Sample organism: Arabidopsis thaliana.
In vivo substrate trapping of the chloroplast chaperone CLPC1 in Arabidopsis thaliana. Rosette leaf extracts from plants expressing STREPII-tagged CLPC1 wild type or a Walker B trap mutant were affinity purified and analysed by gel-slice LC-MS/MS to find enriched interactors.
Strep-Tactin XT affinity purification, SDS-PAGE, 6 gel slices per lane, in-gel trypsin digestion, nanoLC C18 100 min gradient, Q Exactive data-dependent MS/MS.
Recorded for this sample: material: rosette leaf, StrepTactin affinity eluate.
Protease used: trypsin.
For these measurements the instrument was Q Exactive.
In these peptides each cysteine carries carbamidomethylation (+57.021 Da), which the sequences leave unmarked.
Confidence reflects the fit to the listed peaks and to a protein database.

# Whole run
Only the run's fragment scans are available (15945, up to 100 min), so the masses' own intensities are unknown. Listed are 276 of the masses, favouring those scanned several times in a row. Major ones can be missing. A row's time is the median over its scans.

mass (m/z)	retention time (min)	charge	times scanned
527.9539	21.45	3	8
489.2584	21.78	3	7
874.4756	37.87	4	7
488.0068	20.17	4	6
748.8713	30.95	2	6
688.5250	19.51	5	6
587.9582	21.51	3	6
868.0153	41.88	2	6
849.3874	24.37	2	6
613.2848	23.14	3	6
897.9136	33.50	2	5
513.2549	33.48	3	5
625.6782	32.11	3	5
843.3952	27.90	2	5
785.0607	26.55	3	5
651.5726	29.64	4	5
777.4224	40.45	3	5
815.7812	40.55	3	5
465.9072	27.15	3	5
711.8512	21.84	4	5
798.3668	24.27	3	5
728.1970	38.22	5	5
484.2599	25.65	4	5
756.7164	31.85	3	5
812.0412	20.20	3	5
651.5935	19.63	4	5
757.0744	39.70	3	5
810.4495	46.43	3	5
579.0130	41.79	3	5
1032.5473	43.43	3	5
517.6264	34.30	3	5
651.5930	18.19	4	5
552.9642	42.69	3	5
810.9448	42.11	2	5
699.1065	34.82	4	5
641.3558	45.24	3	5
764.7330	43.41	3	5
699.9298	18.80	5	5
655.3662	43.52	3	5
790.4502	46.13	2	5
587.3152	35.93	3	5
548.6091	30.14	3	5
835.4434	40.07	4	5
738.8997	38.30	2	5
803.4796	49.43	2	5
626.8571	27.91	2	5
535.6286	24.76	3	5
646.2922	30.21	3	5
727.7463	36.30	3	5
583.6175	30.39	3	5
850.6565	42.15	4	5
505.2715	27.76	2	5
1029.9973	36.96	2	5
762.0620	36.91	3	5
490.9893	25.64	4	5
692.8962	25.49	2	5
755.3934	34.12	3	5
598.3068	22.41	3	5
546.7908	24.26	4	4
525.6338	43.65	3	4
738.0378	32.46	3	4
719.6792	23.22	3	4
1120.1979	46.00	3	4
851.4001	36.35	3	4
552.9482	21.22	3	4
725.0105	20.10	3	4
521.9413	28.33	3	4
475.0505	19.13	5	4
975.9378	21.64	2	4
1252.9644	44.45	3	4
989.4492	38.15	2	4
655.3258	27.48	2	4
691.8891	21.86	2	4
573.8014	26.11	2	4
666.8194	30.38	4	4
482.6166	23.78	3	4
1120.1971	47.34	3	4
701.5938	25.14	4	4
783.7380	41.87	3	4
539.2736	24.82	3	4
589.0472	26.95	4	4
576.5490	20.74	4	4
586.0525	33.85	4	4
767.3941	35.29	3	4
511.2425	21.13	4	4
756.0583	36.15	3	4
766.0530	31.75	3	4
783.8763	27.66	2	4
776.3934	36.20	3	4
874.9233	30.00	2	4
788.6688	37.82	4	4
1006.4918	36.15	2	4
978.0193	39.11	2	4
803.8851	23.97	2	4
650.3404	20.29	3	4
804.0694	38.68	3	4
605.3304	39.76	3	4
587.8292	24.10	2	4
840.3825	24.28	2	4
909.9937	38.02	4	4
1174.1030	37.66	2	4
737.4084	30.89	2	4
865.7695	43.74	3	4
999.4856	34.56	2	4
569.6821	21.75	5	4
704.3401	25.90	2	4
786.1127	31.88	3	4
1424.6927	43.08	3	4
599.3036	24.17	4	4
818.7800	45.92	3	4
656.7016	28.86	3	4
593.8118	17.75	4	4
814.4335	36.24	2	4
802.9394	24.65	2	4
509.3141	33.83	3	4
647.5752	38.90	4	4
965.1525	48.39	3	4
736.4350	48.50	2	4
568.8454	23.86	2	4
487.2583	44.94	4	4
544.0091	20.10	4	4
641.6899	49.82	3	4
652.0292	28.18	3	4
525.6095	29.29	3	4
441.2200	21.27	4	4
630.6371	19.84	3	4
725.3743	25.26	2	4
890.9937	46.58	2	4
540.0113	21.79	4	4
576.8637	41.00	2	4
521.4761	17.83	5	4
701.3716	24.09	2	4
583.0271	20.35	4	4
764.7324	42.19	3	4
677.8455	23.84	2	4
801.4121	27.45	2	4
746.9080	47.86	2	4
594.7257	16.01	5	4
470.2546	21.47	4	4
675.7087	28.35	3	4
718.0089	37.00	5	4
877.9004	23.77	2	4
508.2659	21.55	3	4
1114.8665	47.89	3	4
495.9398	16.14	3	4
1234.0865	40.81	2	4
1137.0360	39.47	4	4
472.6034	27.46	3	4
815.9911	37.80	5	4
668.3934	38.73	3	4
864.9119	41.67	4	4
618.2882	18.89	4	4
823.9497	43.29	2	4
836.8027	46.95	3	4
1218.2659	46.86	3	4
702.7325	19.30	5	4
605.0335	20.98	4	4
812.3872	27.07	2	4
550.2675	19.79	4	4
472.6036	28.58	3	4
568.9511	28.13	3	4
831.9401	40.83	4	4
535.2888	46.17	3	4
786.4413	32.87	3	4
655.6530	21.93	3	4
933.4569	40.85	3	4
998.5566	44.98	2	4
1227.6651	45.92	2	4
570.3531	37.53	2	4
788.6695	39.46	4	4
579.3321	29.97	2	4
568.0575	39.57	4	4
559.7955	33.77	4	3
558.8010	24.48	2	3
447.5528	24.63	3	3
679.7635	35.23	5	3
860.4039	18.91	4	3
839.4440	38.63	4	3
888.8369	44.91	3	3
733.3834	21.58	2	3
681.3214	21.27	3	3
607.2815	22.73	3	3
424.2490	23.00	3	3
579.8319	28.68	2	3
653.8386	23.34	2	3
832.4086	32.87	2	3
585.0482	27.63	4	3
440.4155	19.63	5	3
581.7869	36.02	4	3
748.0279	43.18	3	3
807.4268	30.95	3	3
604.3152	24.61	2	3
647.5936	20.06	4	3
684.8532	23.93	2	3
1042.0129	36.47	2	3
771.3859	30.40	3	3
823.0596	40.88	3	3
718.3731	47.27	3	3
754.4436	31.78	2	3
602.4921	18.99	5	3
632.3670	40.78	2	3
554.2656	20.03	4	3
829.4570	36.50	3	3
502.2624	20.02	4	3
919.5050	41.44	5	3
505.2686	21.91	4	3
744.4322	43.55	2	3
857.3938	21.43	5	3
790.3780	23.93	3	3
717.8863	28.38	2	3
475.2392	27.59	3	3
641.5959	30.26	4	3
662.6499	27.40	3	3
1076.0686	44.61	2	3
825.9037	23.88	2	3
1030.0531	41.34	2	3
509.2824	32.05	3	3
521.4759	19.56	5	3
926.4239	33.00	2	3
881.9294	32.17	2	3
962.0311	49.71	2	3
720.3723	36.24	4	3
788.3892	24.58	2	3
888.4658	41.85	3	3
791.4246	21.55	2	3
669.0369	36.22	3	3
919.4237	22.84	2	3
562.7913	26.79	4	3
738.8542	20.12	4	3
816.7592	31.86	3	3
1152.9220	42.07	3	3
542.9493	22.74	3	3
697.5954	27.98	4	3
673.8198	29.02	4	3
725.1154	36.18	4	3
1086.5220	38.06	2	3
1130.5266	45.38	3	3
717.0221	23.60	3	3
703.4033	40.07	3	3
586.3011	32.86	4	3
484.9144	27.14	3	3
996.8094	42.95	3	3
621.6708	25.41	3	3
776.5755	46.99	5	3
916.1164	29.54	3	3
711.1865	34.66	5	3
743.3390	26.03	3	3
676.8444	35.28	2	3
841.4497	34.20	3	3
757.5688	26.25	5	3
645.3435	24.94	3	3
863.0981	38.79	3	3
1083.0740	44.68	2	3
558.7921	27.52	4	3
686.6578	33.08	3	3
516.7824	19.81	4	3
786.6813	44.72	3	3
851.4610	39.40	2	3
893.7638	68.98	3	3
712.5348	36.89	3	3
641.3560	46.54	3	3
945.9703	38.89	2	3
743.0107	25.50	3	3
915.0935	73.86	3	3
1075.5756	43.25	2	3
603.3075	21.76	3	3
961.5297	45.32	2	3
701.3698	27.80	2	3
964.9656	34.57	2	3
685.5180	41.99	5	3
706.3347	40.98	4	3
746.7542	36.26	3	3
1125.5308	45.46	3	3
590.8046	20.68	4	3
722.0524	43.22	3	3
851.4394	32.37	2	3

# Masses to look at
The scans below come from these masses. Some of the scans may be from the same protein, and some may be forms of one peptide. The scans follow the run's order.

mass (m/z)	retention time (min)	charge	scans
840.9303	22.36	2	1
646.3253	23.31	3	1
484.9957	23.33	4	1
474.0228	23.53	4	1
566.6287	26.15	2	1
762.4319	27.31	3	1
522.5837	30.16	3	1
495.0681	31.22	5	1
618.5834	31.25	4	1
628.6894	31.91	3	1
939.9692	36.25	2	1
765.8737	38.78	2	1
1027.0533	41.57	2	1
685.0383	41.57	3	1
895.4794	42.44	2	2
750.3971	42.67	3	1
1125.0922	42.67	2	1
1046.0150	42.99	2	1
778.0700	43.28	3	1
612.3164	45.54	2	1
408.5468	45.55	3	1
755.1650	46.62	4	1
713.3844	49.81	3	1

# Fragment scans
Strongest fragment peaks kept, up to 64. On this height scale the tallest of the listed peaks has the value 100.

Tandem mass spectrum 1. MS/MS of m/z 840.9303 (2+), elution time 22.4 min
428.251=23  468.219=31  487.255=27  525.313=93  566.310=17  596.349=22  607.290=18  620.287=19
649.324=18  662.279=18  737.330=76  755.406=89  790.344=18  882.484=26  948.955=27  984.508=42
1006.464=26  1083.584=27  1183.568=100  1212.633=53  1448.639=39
Possible peptides: {"IVDGLDGEASQAPPPSK": 0.90}
Source protein: Flowering locus K homology domain (FLK, Q9SR13)
Fragment matches: y12 (1183.57); y5 (525.31); y9 (882.48); y4 (428.25); y6 (596.35)

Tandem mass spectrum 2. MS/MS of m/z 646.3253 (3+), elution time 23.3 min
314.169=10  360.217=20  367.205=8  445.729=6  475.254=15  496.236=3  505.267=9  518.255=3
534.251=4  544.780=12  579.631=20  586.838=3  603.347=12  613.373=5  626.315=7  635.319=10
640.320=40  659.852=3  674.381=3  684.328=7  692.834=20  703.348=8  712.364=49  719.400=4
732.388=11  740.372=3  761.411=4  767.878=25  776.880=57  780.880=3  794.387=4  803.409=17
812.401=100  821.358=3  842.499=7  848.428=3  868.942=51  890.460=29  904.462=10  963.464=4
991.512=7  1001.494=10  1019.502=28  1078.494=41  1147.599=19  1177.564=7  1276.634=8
Possible peptides: {"EALAEFEKESAEKDVGGK": 0.99}
Source protein: UPF0496 protein At3g28270 (At3g28270, Q9LHD9)
Fragment matches: y15++ (812.40); y14++ (776.88); y16++ (868.94); y13++ (712.36); prec-H2O+++ (640.32); y9 (890.46); y10 (1019.50); y14-H2O++ (767.88); y4 (360.22); y16+++ (579.63); y11 (1147.60); y5 (475.25); y6 (603.35); y7 (732.39); b3 (314.17); y17++ (904.46); y10-H2O (1001.49); y12 (1276.63); y13-H2O++ (703.35); y9++ (445.73); b5-H2O (496.24)

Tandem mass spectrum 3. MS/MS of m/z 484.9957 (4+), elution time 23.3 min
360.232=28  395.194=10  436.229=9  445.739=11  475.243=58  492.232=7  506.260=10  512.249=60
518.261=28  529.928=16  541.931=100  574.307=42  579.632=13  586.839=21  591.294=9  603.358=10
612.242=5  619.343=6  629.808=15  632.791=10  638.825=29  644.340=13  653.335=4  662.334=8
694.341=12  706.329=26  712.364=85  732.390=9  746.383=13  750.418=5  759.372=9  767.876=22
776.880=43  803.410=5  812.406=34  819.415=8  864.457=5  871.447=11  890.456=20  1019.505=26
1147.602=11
The same neutral mass as scan 2, in a different charge state and at about the same time. Shared peaks include that scan's y9, y9++, y10, y11, y13++, y14++, y15++ and y16+++.
Possible peptides: {"EALAEFEKESAEKDVGGK": 0.99}
Source protein: UPF0496 protein At3g28270 (At3g28270, Q9LHD9)
Fragment matches: y15+++ (541.93); y13++ (712.36); y5 (475.24); y14++ (776.88); y11++ (574.31); y15++ (812.41); y12++ (638.83); y14+++ (518.26); y4 (360.23); y10 (1019.51); y14-H2O++ (767.88); y9 (890.46); y12-H2O++ (629.81); y16+++ (579.63); y11 (1147.60); y9++ (445.74); y6 (603.36); y7 (732.39); y8 (803.41)

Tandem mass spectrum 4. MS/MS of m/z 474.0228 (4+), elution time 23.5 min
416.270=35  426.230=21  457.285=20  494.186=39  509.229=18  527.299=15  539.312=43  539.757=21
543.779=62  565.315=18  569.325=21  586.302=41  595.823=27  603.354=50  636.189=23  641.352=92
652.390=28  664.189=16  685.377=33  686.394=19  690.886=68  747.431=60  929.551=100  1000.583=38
Possible peptides: {"TLGQLVSGHAPTKPVYPK": 0.90}
Source protein: Protein ECERIFERUM 2 (CER2, Q39048)
Fragment matches: y8 (929.55); y12++ (641.35); y13++ (690.89); y14++ (747.43); y5 (603.35); y9 (1000.58); b14-H2O++ (685.38); y10++ (569.33)

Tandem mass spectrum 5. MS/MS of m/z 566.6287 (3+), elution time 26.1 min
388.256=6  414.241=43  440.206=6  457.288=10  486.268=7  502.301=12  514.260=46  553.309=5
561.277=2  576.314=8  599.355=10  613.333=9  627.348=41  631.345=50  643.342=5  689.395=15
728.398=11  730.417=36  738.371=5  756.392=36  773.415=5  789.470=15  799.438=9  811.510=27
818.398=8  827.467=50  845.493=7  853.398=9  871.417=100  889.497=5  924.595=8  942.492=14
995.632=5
Possible peptides: {"REVELEDPVENIGAK": 0.99}
Source protein: Chaperonin 60 subunit beta 2, chloroplastic (CPN60B2, Q9LJE4) (or a close relative)
Fragment matches: b7 (871.42); y6 (631.35); y8 (827.47); b4 (514.26); y8++ (414.24); b5 (627.35); b6 (756.39); y7 (730.42); y9 (942.49); y5 (502.30); a6 (728.40); a5 (599.36); b7-H2O (853.40); y6-H2O (613.33); a4 (486.27); y4 (388.26); b6-H2O (738.37)

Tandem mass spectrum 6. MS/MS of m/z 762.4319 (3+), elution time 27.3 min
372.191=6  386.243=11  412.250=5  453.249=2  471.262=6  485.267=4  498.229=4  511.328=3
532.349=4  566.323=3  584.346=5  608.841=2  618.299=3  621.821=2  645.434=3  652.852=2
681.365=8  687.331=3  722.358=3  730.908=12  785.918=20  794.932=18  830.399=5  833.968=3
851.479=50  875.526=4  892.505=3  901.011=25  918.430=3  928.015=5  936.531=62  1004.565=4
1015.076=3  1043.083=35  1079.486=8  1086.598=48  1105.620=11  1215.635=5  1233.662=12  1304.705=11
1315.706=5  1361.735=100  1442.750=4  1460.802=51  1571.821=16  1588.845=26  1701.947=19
Possible peptides: {"LSGGVAVIQVGAQTETELKEKK": 0.99}
Source protein: Chaperonin 60 subunit beta 2, chloroplastic (CPN60B2, Q9LJE4) (or a close relative)
Fragment matches: y12 (1361.74); y17++ (936.53); y13 (1460.80); y15++ (851.48); y21++ (1086.60); y20++ (1043.08); y14 (1588.85); y16++ (901.01); y14-H2O++ (785.92); y15 (1701.95); y14++ (794.93); y14-NH3 (1571.82); y10 (1233.66); y13++ (730.91); y9 (1105.62); y11 (1304.71); y3-H2O (386.24); y12++ (681.37); y17-NH3++ (928.02); b7 (584.35); y4 (532.35); y8 (1004.57); y7 (875.53); b6 (485.27); y5 (645.43); y16-NH3++ (892.51); b7-H2O (566.32); y11++ (652.85)

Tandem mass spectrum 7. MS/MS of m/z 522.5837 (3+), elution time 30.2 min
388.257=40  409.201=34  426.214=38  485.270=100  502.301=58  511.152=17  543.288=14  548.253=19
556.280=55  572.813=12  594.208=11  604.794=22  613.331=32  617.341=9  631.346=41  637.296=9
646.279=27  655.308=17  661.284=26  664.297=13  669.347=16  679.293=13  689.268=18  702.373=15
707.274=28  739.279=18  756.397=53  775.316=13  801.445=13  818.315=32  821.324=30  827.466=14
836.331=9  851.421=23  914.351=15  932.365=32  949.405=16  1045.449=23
Relative to scan 5, the neutral mass is about 132.13 Da lighter. Recurring here: scan 5's y4, y5, y6 and y8. Shifted by that mass: that scan's b7 to 739.28 (b6 here).
Possible peptides: {"EVELEDPVENIGAK with an aluminium ion in place of three protons (+23.958 Da) (unlocalised)": 0.90}
Source protein: Chaperonin 60 subunit beta 2, chloroplastic (CPN60B2, Q9LJE4) (or a close relative)
Fragment matches: y5-NH3 (485.27); y5 (502.30); y6 (631.35); y4 (388.26); b7-H2O (818.32); y6-H2O (613.33); y11++ (604.79); y10++ (548.25); b6 (739.28); y8 (827.47); b7 (836.33)

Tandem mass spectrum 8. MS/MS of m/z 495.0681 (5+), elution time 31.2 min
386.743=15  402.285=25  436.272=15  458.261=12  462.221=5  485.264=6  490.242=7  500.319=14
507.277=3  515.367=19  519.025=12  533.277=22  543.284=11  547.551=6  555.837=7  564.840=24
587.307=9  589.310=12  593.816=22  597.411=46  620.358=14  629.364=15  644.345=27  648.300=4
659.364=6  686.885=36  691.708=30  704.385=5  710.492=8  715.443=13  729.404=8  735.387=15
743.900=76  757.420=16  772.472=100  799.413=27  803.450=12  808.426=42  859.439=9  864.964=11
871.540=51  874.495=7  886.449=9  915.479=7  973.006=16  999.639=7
Possible peptides: {"VDAIKDTLENDEEKVGAEIVKR": 0.99}
Source protein: Chaperonin 60 subunit beta 2, chloroplastic (CPN60B2, Q9LJE4)
Fragment matches: y7 (772.47); y13++ (743.90); y8 (871.54); y14++ (808.43); y12++ (686.89); y18+++ (691.71); y14-H2O++ (799.41); y3 (402.29); y10++ (564.84); y4 (515.37); y17++ (973.01); y13-NH3++ (735.39); y7++ (386.74); y11++ (629.36); y8++ (436.27); y9++ (500.32); y11-H2O++ (620.36); y6 (715.44); y12+++ (458.26); y15++ (864.96); y19+++ (729.40); y16++ (915.48); y9 (999.64); y10-H2O++ (555.84)

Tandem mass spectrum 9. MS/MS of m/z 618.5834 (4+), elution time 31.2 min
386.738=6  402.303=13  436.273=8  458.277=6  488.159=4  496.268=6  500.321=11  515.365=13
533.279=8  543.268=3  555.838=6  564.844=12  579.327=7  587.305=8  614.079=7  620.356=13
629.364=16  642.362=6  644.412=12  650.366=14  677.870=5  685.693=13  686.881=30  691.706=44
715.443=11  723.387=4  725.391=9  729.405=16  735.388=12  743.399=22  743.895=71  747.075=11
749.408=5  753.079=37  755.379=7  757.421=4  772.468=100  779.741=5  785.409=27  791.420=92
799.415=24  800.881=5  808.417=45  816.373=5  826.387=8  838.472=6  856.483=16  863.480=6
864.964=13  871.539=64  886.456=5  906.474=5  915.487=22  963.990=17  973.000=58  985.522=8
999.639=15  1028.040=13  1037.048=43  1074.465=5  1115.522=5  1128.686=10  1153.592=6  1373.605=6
The same neutral mass as scan 8, at another charge and at about the same time. Recurring here: scan 8's y12++, y13++, y14++, y15++, y16++, y17++, y18+++ and y19+++.
Possible peptides: {"VDAIKDTLENDEEKVGAEIVKR": 0.99}
Source protein: Chaperonin 60 subunit beta 2, chloroplastic (CPN60B2, Q9LJE4)
Fragment matches: y7 (772.47); y21+++ (791.42); y13++ (743.90); y8 (871.54); y17++ (973.00); y14++ (808.42); y18+++ (691.71); y18++ (1037.05); y20+++ (753.08); y12++ (686.88); y14-H2O++ (799.42); y16++ (915.49); b7 (743.40); y17-H2O++ (963.99); y11++ (629.36); y19+++ (729.41); b8 (856.48); y9 (999.64); y4 (515.37); y15++ (864.96); y11-H2O++ (620.36); y18-H2O++ (1028.04); y10++ (564.84); y13-NH3++ (735.39); y5 (644.41); y6 (715.44); y9++ (500.32); y10 (1128.69); b7-H2O (725.39); y8++ (436.27); b9 (985.52); prec-H2O++++ (614.08); y10-H2O++ (555.84); b8-H2O (838.47); y13+++ (496.27); y7++ (386.74); y12-H2O++ (677.87); y16-H2O++ (906.47); b14++ (800.88)

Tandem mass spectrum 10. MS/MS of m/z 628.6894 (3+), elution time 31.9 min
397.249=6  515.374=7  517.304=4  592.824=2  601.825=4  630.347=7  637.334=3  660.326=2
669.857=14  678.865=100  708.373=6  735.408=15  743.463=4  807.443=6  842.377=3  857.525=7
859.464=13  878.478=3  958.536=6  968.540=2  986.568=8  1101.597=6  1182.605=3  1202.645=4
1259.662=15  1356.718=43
Possible peptides: {"ITTVIPGTDENIDKLVR": 0.99}
Source protein: Acetolactate synthase small subunit 2, chloroplastic (AHASS2, Q9FFF4)
Fragment matches: y12++ (678.87); y12 (1356.72); y13++ (735.41); y11 (1259.66); y12-H2O++ (669.86); y8 (986.57); y7 (857.53); y4 (515.37); y9 (1101.60); b4-H2O (397.25); y10++ (601.83); y10 (1202.65); y10-H2O++ (592.82)

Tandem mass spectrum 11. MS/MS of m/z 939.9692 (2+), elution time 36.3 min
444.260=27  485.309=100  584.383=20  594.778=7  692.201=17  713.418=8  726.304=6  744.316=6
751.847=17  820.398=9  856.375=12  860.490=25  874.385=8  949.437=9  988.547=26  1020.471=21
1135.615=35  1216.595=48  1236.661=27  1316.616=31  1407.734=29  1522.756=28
Possible peptides: {"AVGEDGNTFQFEVPQIK": 0.99}
Source protein: Selenium-binding protein 1 (SBP1, O23264)
Fragment matches: y4 (485.31); y9 (1135.62); y12 (1407.73); y13 (1522.76); y10 (1236.66); y8 (988.55); y7 (860.49); y5 (584.38); y6 (713.42); b8-H2O (726.30); b8 (744.32)

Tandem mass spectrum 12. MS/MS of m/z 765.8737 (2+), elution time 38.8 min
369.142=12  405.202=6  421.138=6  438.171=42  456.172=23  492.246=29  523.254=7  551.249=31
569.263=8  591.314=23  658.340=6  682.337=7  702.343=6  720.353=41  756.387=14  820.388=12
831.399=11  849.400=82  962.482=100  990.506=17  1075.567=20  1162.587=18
Possible peptides: {"[Gln->pyro-Glu]-QQESLLEEVSETR": 0.99}
Source protein: UPF0496 protein At3g28270 (At3g28270, Q9LHD9)
Fragment matches: y8 (962.48); y7 (849.40); b4-H2O (438.17); y6 (720.35); b5-H2O (551.25); y4 (492.25); b4 (456.17); y5 (591.31); y9 (1075.57); y10 (1162.59); b3 (369.14); y7-H2O (831.40); b5 (569.26); b6 (682.34); y3 (405.20); y6-H2O (702.34)

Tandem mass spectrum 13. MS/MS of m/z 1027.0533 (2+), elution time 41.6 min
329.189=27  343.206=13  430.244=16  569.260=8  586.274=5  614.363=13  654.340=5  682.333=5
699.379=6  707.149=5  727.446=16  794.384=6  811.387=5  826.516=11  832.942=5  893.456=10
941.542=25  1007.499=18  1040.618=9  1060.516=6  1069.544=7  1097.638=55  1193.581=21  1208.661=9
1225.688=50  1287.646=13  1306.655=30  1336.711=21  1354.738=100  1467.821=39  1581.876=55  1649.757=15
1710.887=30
Possible peptides: {"TQLENLEQGVDVLIATPGR": 0.99}
Source protein: DEAD-box ATP-dependent RNA helicase 50 (RH50, Q8GUG7)
Fragment matches: y13 (1354.74); y15 (1581.88); y11 (1097.64); y12 (1225.69); y14 (1467.82); y16 (1710.89); y3 (329.19); y9 (941.54); y13-H2O (1336.71); y7 (727.45); y4 (430.24); y6 (614.36); y8 (826.52); y12-NH3 (1208.66); y10 (1040.62); b5-NH3 (569.26); b6 (699.38); b6-NH3 (682.33); b5 (586.27); b7-NH3 (811.39)

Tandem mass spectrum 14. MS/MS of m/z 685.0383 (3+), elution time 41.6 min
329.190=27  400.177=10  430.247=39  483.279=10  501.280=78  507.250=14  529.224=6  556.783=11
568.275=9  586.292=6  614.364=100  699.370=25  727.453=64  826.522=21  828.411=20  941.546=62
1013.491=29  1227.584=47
Same neutral mass as scan 13, in a different charge state and at about the same time. The peaks in common include scan 13's b6, y3, y4, y6, y7, y8 and y9.
Possible peptides: {"TQLENLEQGVDVLIATPGR": 0.99}
Source protein: DEAD-box ATP-dependent RNA helicase 50 (RH50, Q8GUG7)
Fragment matches: y6 (614.36); y5 (501.28); y7 (727.45); y9 (941.55); b11 (1227.58); y4 (430.25); b9 (1013.49); y3 (329.19); b6 (699.37); y8 (826.52); b7 (828.41); b5-H2O (568.28); b5 (586.29)

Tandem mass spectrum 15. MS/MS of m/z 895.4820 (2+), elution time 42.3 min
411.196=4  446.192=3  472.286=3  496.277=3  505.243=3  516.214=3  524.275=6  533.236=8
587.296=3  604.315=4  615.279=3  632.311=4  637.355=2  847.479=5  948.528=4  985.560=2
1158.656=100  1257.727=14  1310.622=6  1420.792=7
Possible peptides: {"SPANYVPLTPISFLDR": 0.90}
Source protein: O-fucosyltransferase family protein (AT9943_LOCUS1775, A0A7G2DWT7)
Fragment matches: y10 (1158.66); y11 (1257.73); b5 (533.24); y12 (1420.79); y7 (847.48); b6 (632.31); a6 (604.32); y8 (948.53); a5 (505.24); b5-NH3 (516.21); b6-NH3 (615.28)

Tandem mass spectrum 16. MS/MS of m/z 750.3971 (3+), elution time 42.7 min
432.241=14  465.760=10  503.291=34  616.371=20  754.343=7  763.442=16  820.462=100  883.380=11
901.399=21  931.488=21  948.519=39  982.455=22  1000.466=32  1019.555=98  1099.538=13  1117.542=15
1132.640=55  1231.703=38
Possible peptides: {"DLAGDGTTTSVVLAQGFIAEGVK": 0.90}
Source protein: Chaperonin 60 subunit beta 2, chloroplastic (CPN60B2, Q9LJE4) (or a close relative)
Fragment matches: y8 (820.46); y10 (1019.56); y11 (1132.64); y9 (948.52); y12 (1231.70); y5 (503.29); b11-H2O (1000.47); b10-H2O (901.40); y9-NH3 (931.49); y6 (616.37); y7 (763.44); b12 (1117.54); y4 (432.24); b12-H2O (1099.54); y9-H2O++ (465.76)

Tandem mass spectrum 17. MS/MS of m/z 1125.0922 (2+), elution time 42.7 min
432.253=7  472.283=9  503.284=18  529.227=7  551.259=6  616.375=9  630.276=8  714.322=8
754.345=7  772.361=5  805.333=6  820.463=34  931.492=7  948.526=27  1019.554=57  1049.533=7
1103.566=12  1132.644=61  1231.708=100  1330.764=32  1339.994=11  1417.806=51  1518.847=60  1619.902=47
Same neutral mass as scan 16, at another charge and at about the same time. Shared peaks include scan 16's y5, y6, y8, y9, y10, y11 and y12.
Possible peptides: {"DLAGDGTTTSVVLAQGFIAEGVK": 0.99}
Source protein: Chaperonin 60 subunit beta 2, chloroplastic (CPN60B2, Q9LJE4) (or a close relative)
Fragment matches: y12 (1231.71); y11 (1132.64); y15 (1518.85); y10 (1019.55); y14 (1417.81); y16 (1619.90); y8 (820.46); y13 (1330.76); y9 (948.53); y5 (503.28); y6 (616.38); b7 (630.28); y9-NH3 (931.49); b6 (529.23); y4 (432.25)

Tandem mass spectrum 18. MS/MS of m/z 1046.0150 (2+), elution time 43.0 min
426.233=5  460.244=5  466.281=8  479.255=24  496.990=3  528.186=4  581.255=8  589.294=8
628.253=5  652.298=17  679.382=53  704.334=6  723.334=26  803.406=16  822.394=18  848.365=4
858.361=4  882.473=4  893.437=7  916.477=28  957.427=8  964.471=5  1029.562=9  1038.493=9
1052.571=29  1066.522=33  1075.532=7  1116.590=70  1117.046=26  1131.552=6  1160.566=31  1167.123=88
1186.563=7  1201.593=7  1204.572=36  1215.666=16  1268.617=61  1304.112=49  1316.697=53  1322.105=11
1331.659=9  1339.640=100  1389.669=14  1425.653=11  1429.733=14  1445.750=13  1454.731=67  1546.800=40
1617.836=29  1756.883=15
Possible peptides: {"TNEEATETVSILVDGLEDR": 0.99}
Source protein: UPF0496 protein At3g28270 (At3g28270, Q9LHD9)
Fragment matches: y10 (1116.59); y12 (1316.70); y14 (1546.80); y15 (1617.84); y8 (916.48); y11 (1215.67); y13 (1445.75); y9 (1029.56); b9-H2O (957.43); y5 (589.29); b6-H2O (628.25); b8-H2O (858.36)

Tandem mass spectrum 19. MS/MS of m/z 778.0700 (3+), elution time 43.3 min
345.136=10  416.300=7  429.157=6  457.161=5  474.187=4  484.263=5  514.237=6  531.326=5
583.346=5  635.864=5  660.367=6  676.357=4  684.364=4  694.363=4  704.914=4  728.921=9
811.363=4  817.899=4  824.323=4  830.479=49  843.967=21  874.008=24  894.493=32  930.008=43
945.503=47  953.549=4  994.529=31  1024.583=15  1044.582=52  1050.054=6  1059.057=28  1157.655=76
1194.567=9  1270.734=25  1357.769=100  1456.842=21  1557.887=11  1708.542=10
Relative to scan 18, this peptide measures about 241.17 Da heavier. Shifted by that mass: scan 18's y5 to 830.48 (y7 here), y8 to 1157.66 (y10 here), y9 to 1270.73 (y11 here), y10 to 1357.77 (y12 here), y11 to 1456.84 (y13 here).
Possible peptides: {"TNEEATETVSILVDGLEDRIK": 0.99}
Source protein: UPF0496 protein At3g28270 (At3g28270, Q9LHD9)
Fragment matches: y12 (1357.77); y10 (1157.66); y9 (1044.58); y7 (830.48); y8 (945.50); y17++ (930.01); y16++ (894.49); y18++ (994.53); y19++ (1059.06); y11 (1270.73); y15++ (843.97); y13 (1456.84); y14 (1557.89); b3 (345.14); y13++ (728.92); y3 (416.30); y19-H2O++ (1050.05); y5 (660.37); b4-NH3 (457.16); y4 (531.33); y11++ (635.86); b4 (474.19)

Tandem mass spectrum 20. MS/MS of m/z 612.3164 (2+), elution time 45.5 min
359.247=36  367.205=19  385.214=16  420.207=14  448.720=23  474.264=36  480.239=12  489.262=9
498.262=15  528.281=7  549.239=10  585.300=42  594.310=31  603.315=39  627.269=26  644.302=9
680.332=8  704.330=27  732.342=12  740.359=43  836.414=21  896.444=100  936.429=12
Possible peptides: {"DLVGVLEDAIR and an aluminium ion in place of three protons (+23.958 Da), position not fixed by the fragments": 0.90}
Source protein: Chaperonin 60 subunit beta 2, chloroplastic (CPN60B2, Q9LJE4) (or a close relative)
Fragment matches: y8 (896.44); y6 (740.36); prec-H2O++ (603.32); y4 (474.26); y3 (359.25); y5 (627.27); y8++ (448.72); b4-H2O (367.21); b4 (385.21); y9++ (498.26); y7++ (420.21); b7-H2O (732.34); b9 (936.43); y9-H2O++ (489.26)

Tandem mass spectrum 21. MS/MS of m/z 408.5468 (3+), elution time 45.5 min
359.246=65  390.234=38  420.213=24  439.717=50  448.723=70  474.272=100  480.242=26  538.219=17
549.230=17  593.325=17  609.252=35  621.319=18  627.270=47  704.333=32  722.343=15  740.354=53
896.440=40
Same neutral mass as scan 20, in a different charge state and at about the same time. Recurring here: scan 20's y3, y4, y5, y6, y7++, y8 and y8++.
Possible peptides: {"DLVGVLEDAIR and an aluminium ion in place of three protons (+23.958 Da), position not fixed by the fragments": 0.90}
Source protein: Chaperonin 60 subunit beta 2, chloroplastic (CPN60B2, Q9LJE4) (or a close relative)
Fragment matches: y4 (474.27); y8++ (448.72); y3 (359.25); y6 (740.35); y8-H2O++ (439.72); y5 (627.27); y8 (896.44); y5-H2O (609.25); y7++ (420.21); y6-H2O (722.34)

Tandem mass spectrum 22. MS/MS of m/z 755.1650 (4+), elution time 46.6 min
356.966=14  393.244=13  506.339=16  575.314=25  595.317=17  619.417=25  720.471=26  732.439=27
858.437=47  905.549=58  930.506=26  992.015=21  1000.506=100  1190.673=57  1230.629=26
Possible peptides: {"EQNKIEVIKDQIM[Oxidation]ELGDIGQTIIFVK": 0.90}
Source protein: DEAD-box ATP-dependent RNA helicase 38 (RH38, Q93ZG7)
Fragment matches: b17++ (1000.51); y8 (905.55); y11 (1190.67); y6 (720.47); y5 (619.42); b5-H2O (595.32); y4 (506.34); y3 (393.24)

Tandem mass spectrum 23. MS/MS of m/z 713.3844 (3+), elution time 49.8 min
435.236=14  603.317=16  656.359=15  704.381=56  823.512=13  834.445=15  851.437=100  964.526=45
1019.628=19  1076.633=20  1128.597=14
Possible peptides: {"IANDTIAGLAAYIFTNSVQR": 0.60}
Source protein: Succinate-semialdehyde dehydrogenase, mitochondrial (ALDH5F1, Q9SAK4), if the peptide is right
Fragment matches: y7 (851.44); y6 (704.38); y8 (964.53); y5 (603.32)

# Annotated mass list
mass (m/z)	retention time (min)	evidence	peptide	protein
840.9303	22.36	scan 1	IVDGLDGEASQAPPPSK	FLK
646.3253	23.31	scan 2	EALAEFEKESAEKDVGGK	At3g28270
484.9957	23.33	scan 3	EALAEFEKESAEKDVGGK	At3g28270
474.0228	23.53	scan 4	TLGQLVSGHAPTKPVYPK	CER2
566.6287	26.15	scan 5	REVELEDPVENIGAK	CPN60B2 (or a close relative)
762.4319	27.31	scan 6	LSGGVAVIQVGAQTETELKEKK	CPN60B2 (or a close relative)
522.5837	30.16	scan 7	EVELEDPVENIGAK, carrying an aluminium ion in place of three protons (+23.958 Da) at an undetermined site	CPN60B2 (or a close relative)
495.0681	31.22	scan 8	VDAIKDTLENDEEKVGAEIVKR	CPN60B2
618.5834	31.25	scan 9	VDAIKDTLENDEEKVGAEIVKR	CPN60B2
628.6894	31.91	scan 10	ITTVIPGTDENIDKLVR	AHASS2
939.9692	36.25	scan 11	AVGEDGNTFQFEVPQIK	SBP1
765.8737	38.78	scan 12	[Gln->pyro-Glu]-QQESLLEEVSETR	At3g28270
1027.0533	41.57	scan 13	TQLENLEQGVDVLIATPGR	RH50
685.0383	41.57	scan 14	TQLENLEQGVDVLIATPGR	RH50
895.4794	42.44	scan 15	SPANYVPLTPISFLDR	O-fucosyltransferase family protein (A0A7G2DWT7)
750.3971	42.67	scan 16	DLAGDGTTTSVVLAQGFIAEGVK	CPN60B2 (or a close relative)
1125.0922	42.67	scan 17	DLAGDGTTTSVVLAQGFIAEGVK	CPN60B2 (or a close relative)
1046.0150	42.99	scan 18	TNEEATETVSILVDGLEDR	At3g28270
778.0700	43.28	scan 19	TNEEATETVSILVDGLEDRIK	At3g28270
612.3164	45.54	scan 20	DLVGVLEDAIR + an aluminium ion in place of three protons (+23.958 Da) (site open)	CPN60B2 (or a close relative)
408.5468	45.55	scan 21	DLVGVLEDAIR with an aluminium ion in place of three protons (+23.958 Da) (unlocalised)	CPN60B2 (or a close relative)
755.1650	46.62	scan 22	EQNKIEVIKDQIM[Oxidation]ELGDIGQTIIFVK	RH38
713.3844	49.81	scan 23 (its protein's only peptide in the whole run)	IANDTIAGLAAYIFTNSVQR (uncertain)	ALDH5F1, if the peptide is right (rests on one peptide)

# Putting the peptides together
- Scans 2, 3, 12, 18 and 19: 4 peptides of UPF0496 protein At3g28270 (At3g28270, Q9LHD9). These scans cover residues 130-147, 183-195 and 290-310 of its 374 residues.
- Scans 5, 6, 7, 8, 9, 16, 17, 20 and 21: 6 peptides of Chaperonin 60 subunit beta 2, chloroplastic (CPN60B2, Q9LJE4). These scans cover residues 109-123, 134-156, 282-292, 422-443 and 476-497 of its 596 residues. 5 of the peptides could also come from a close relative.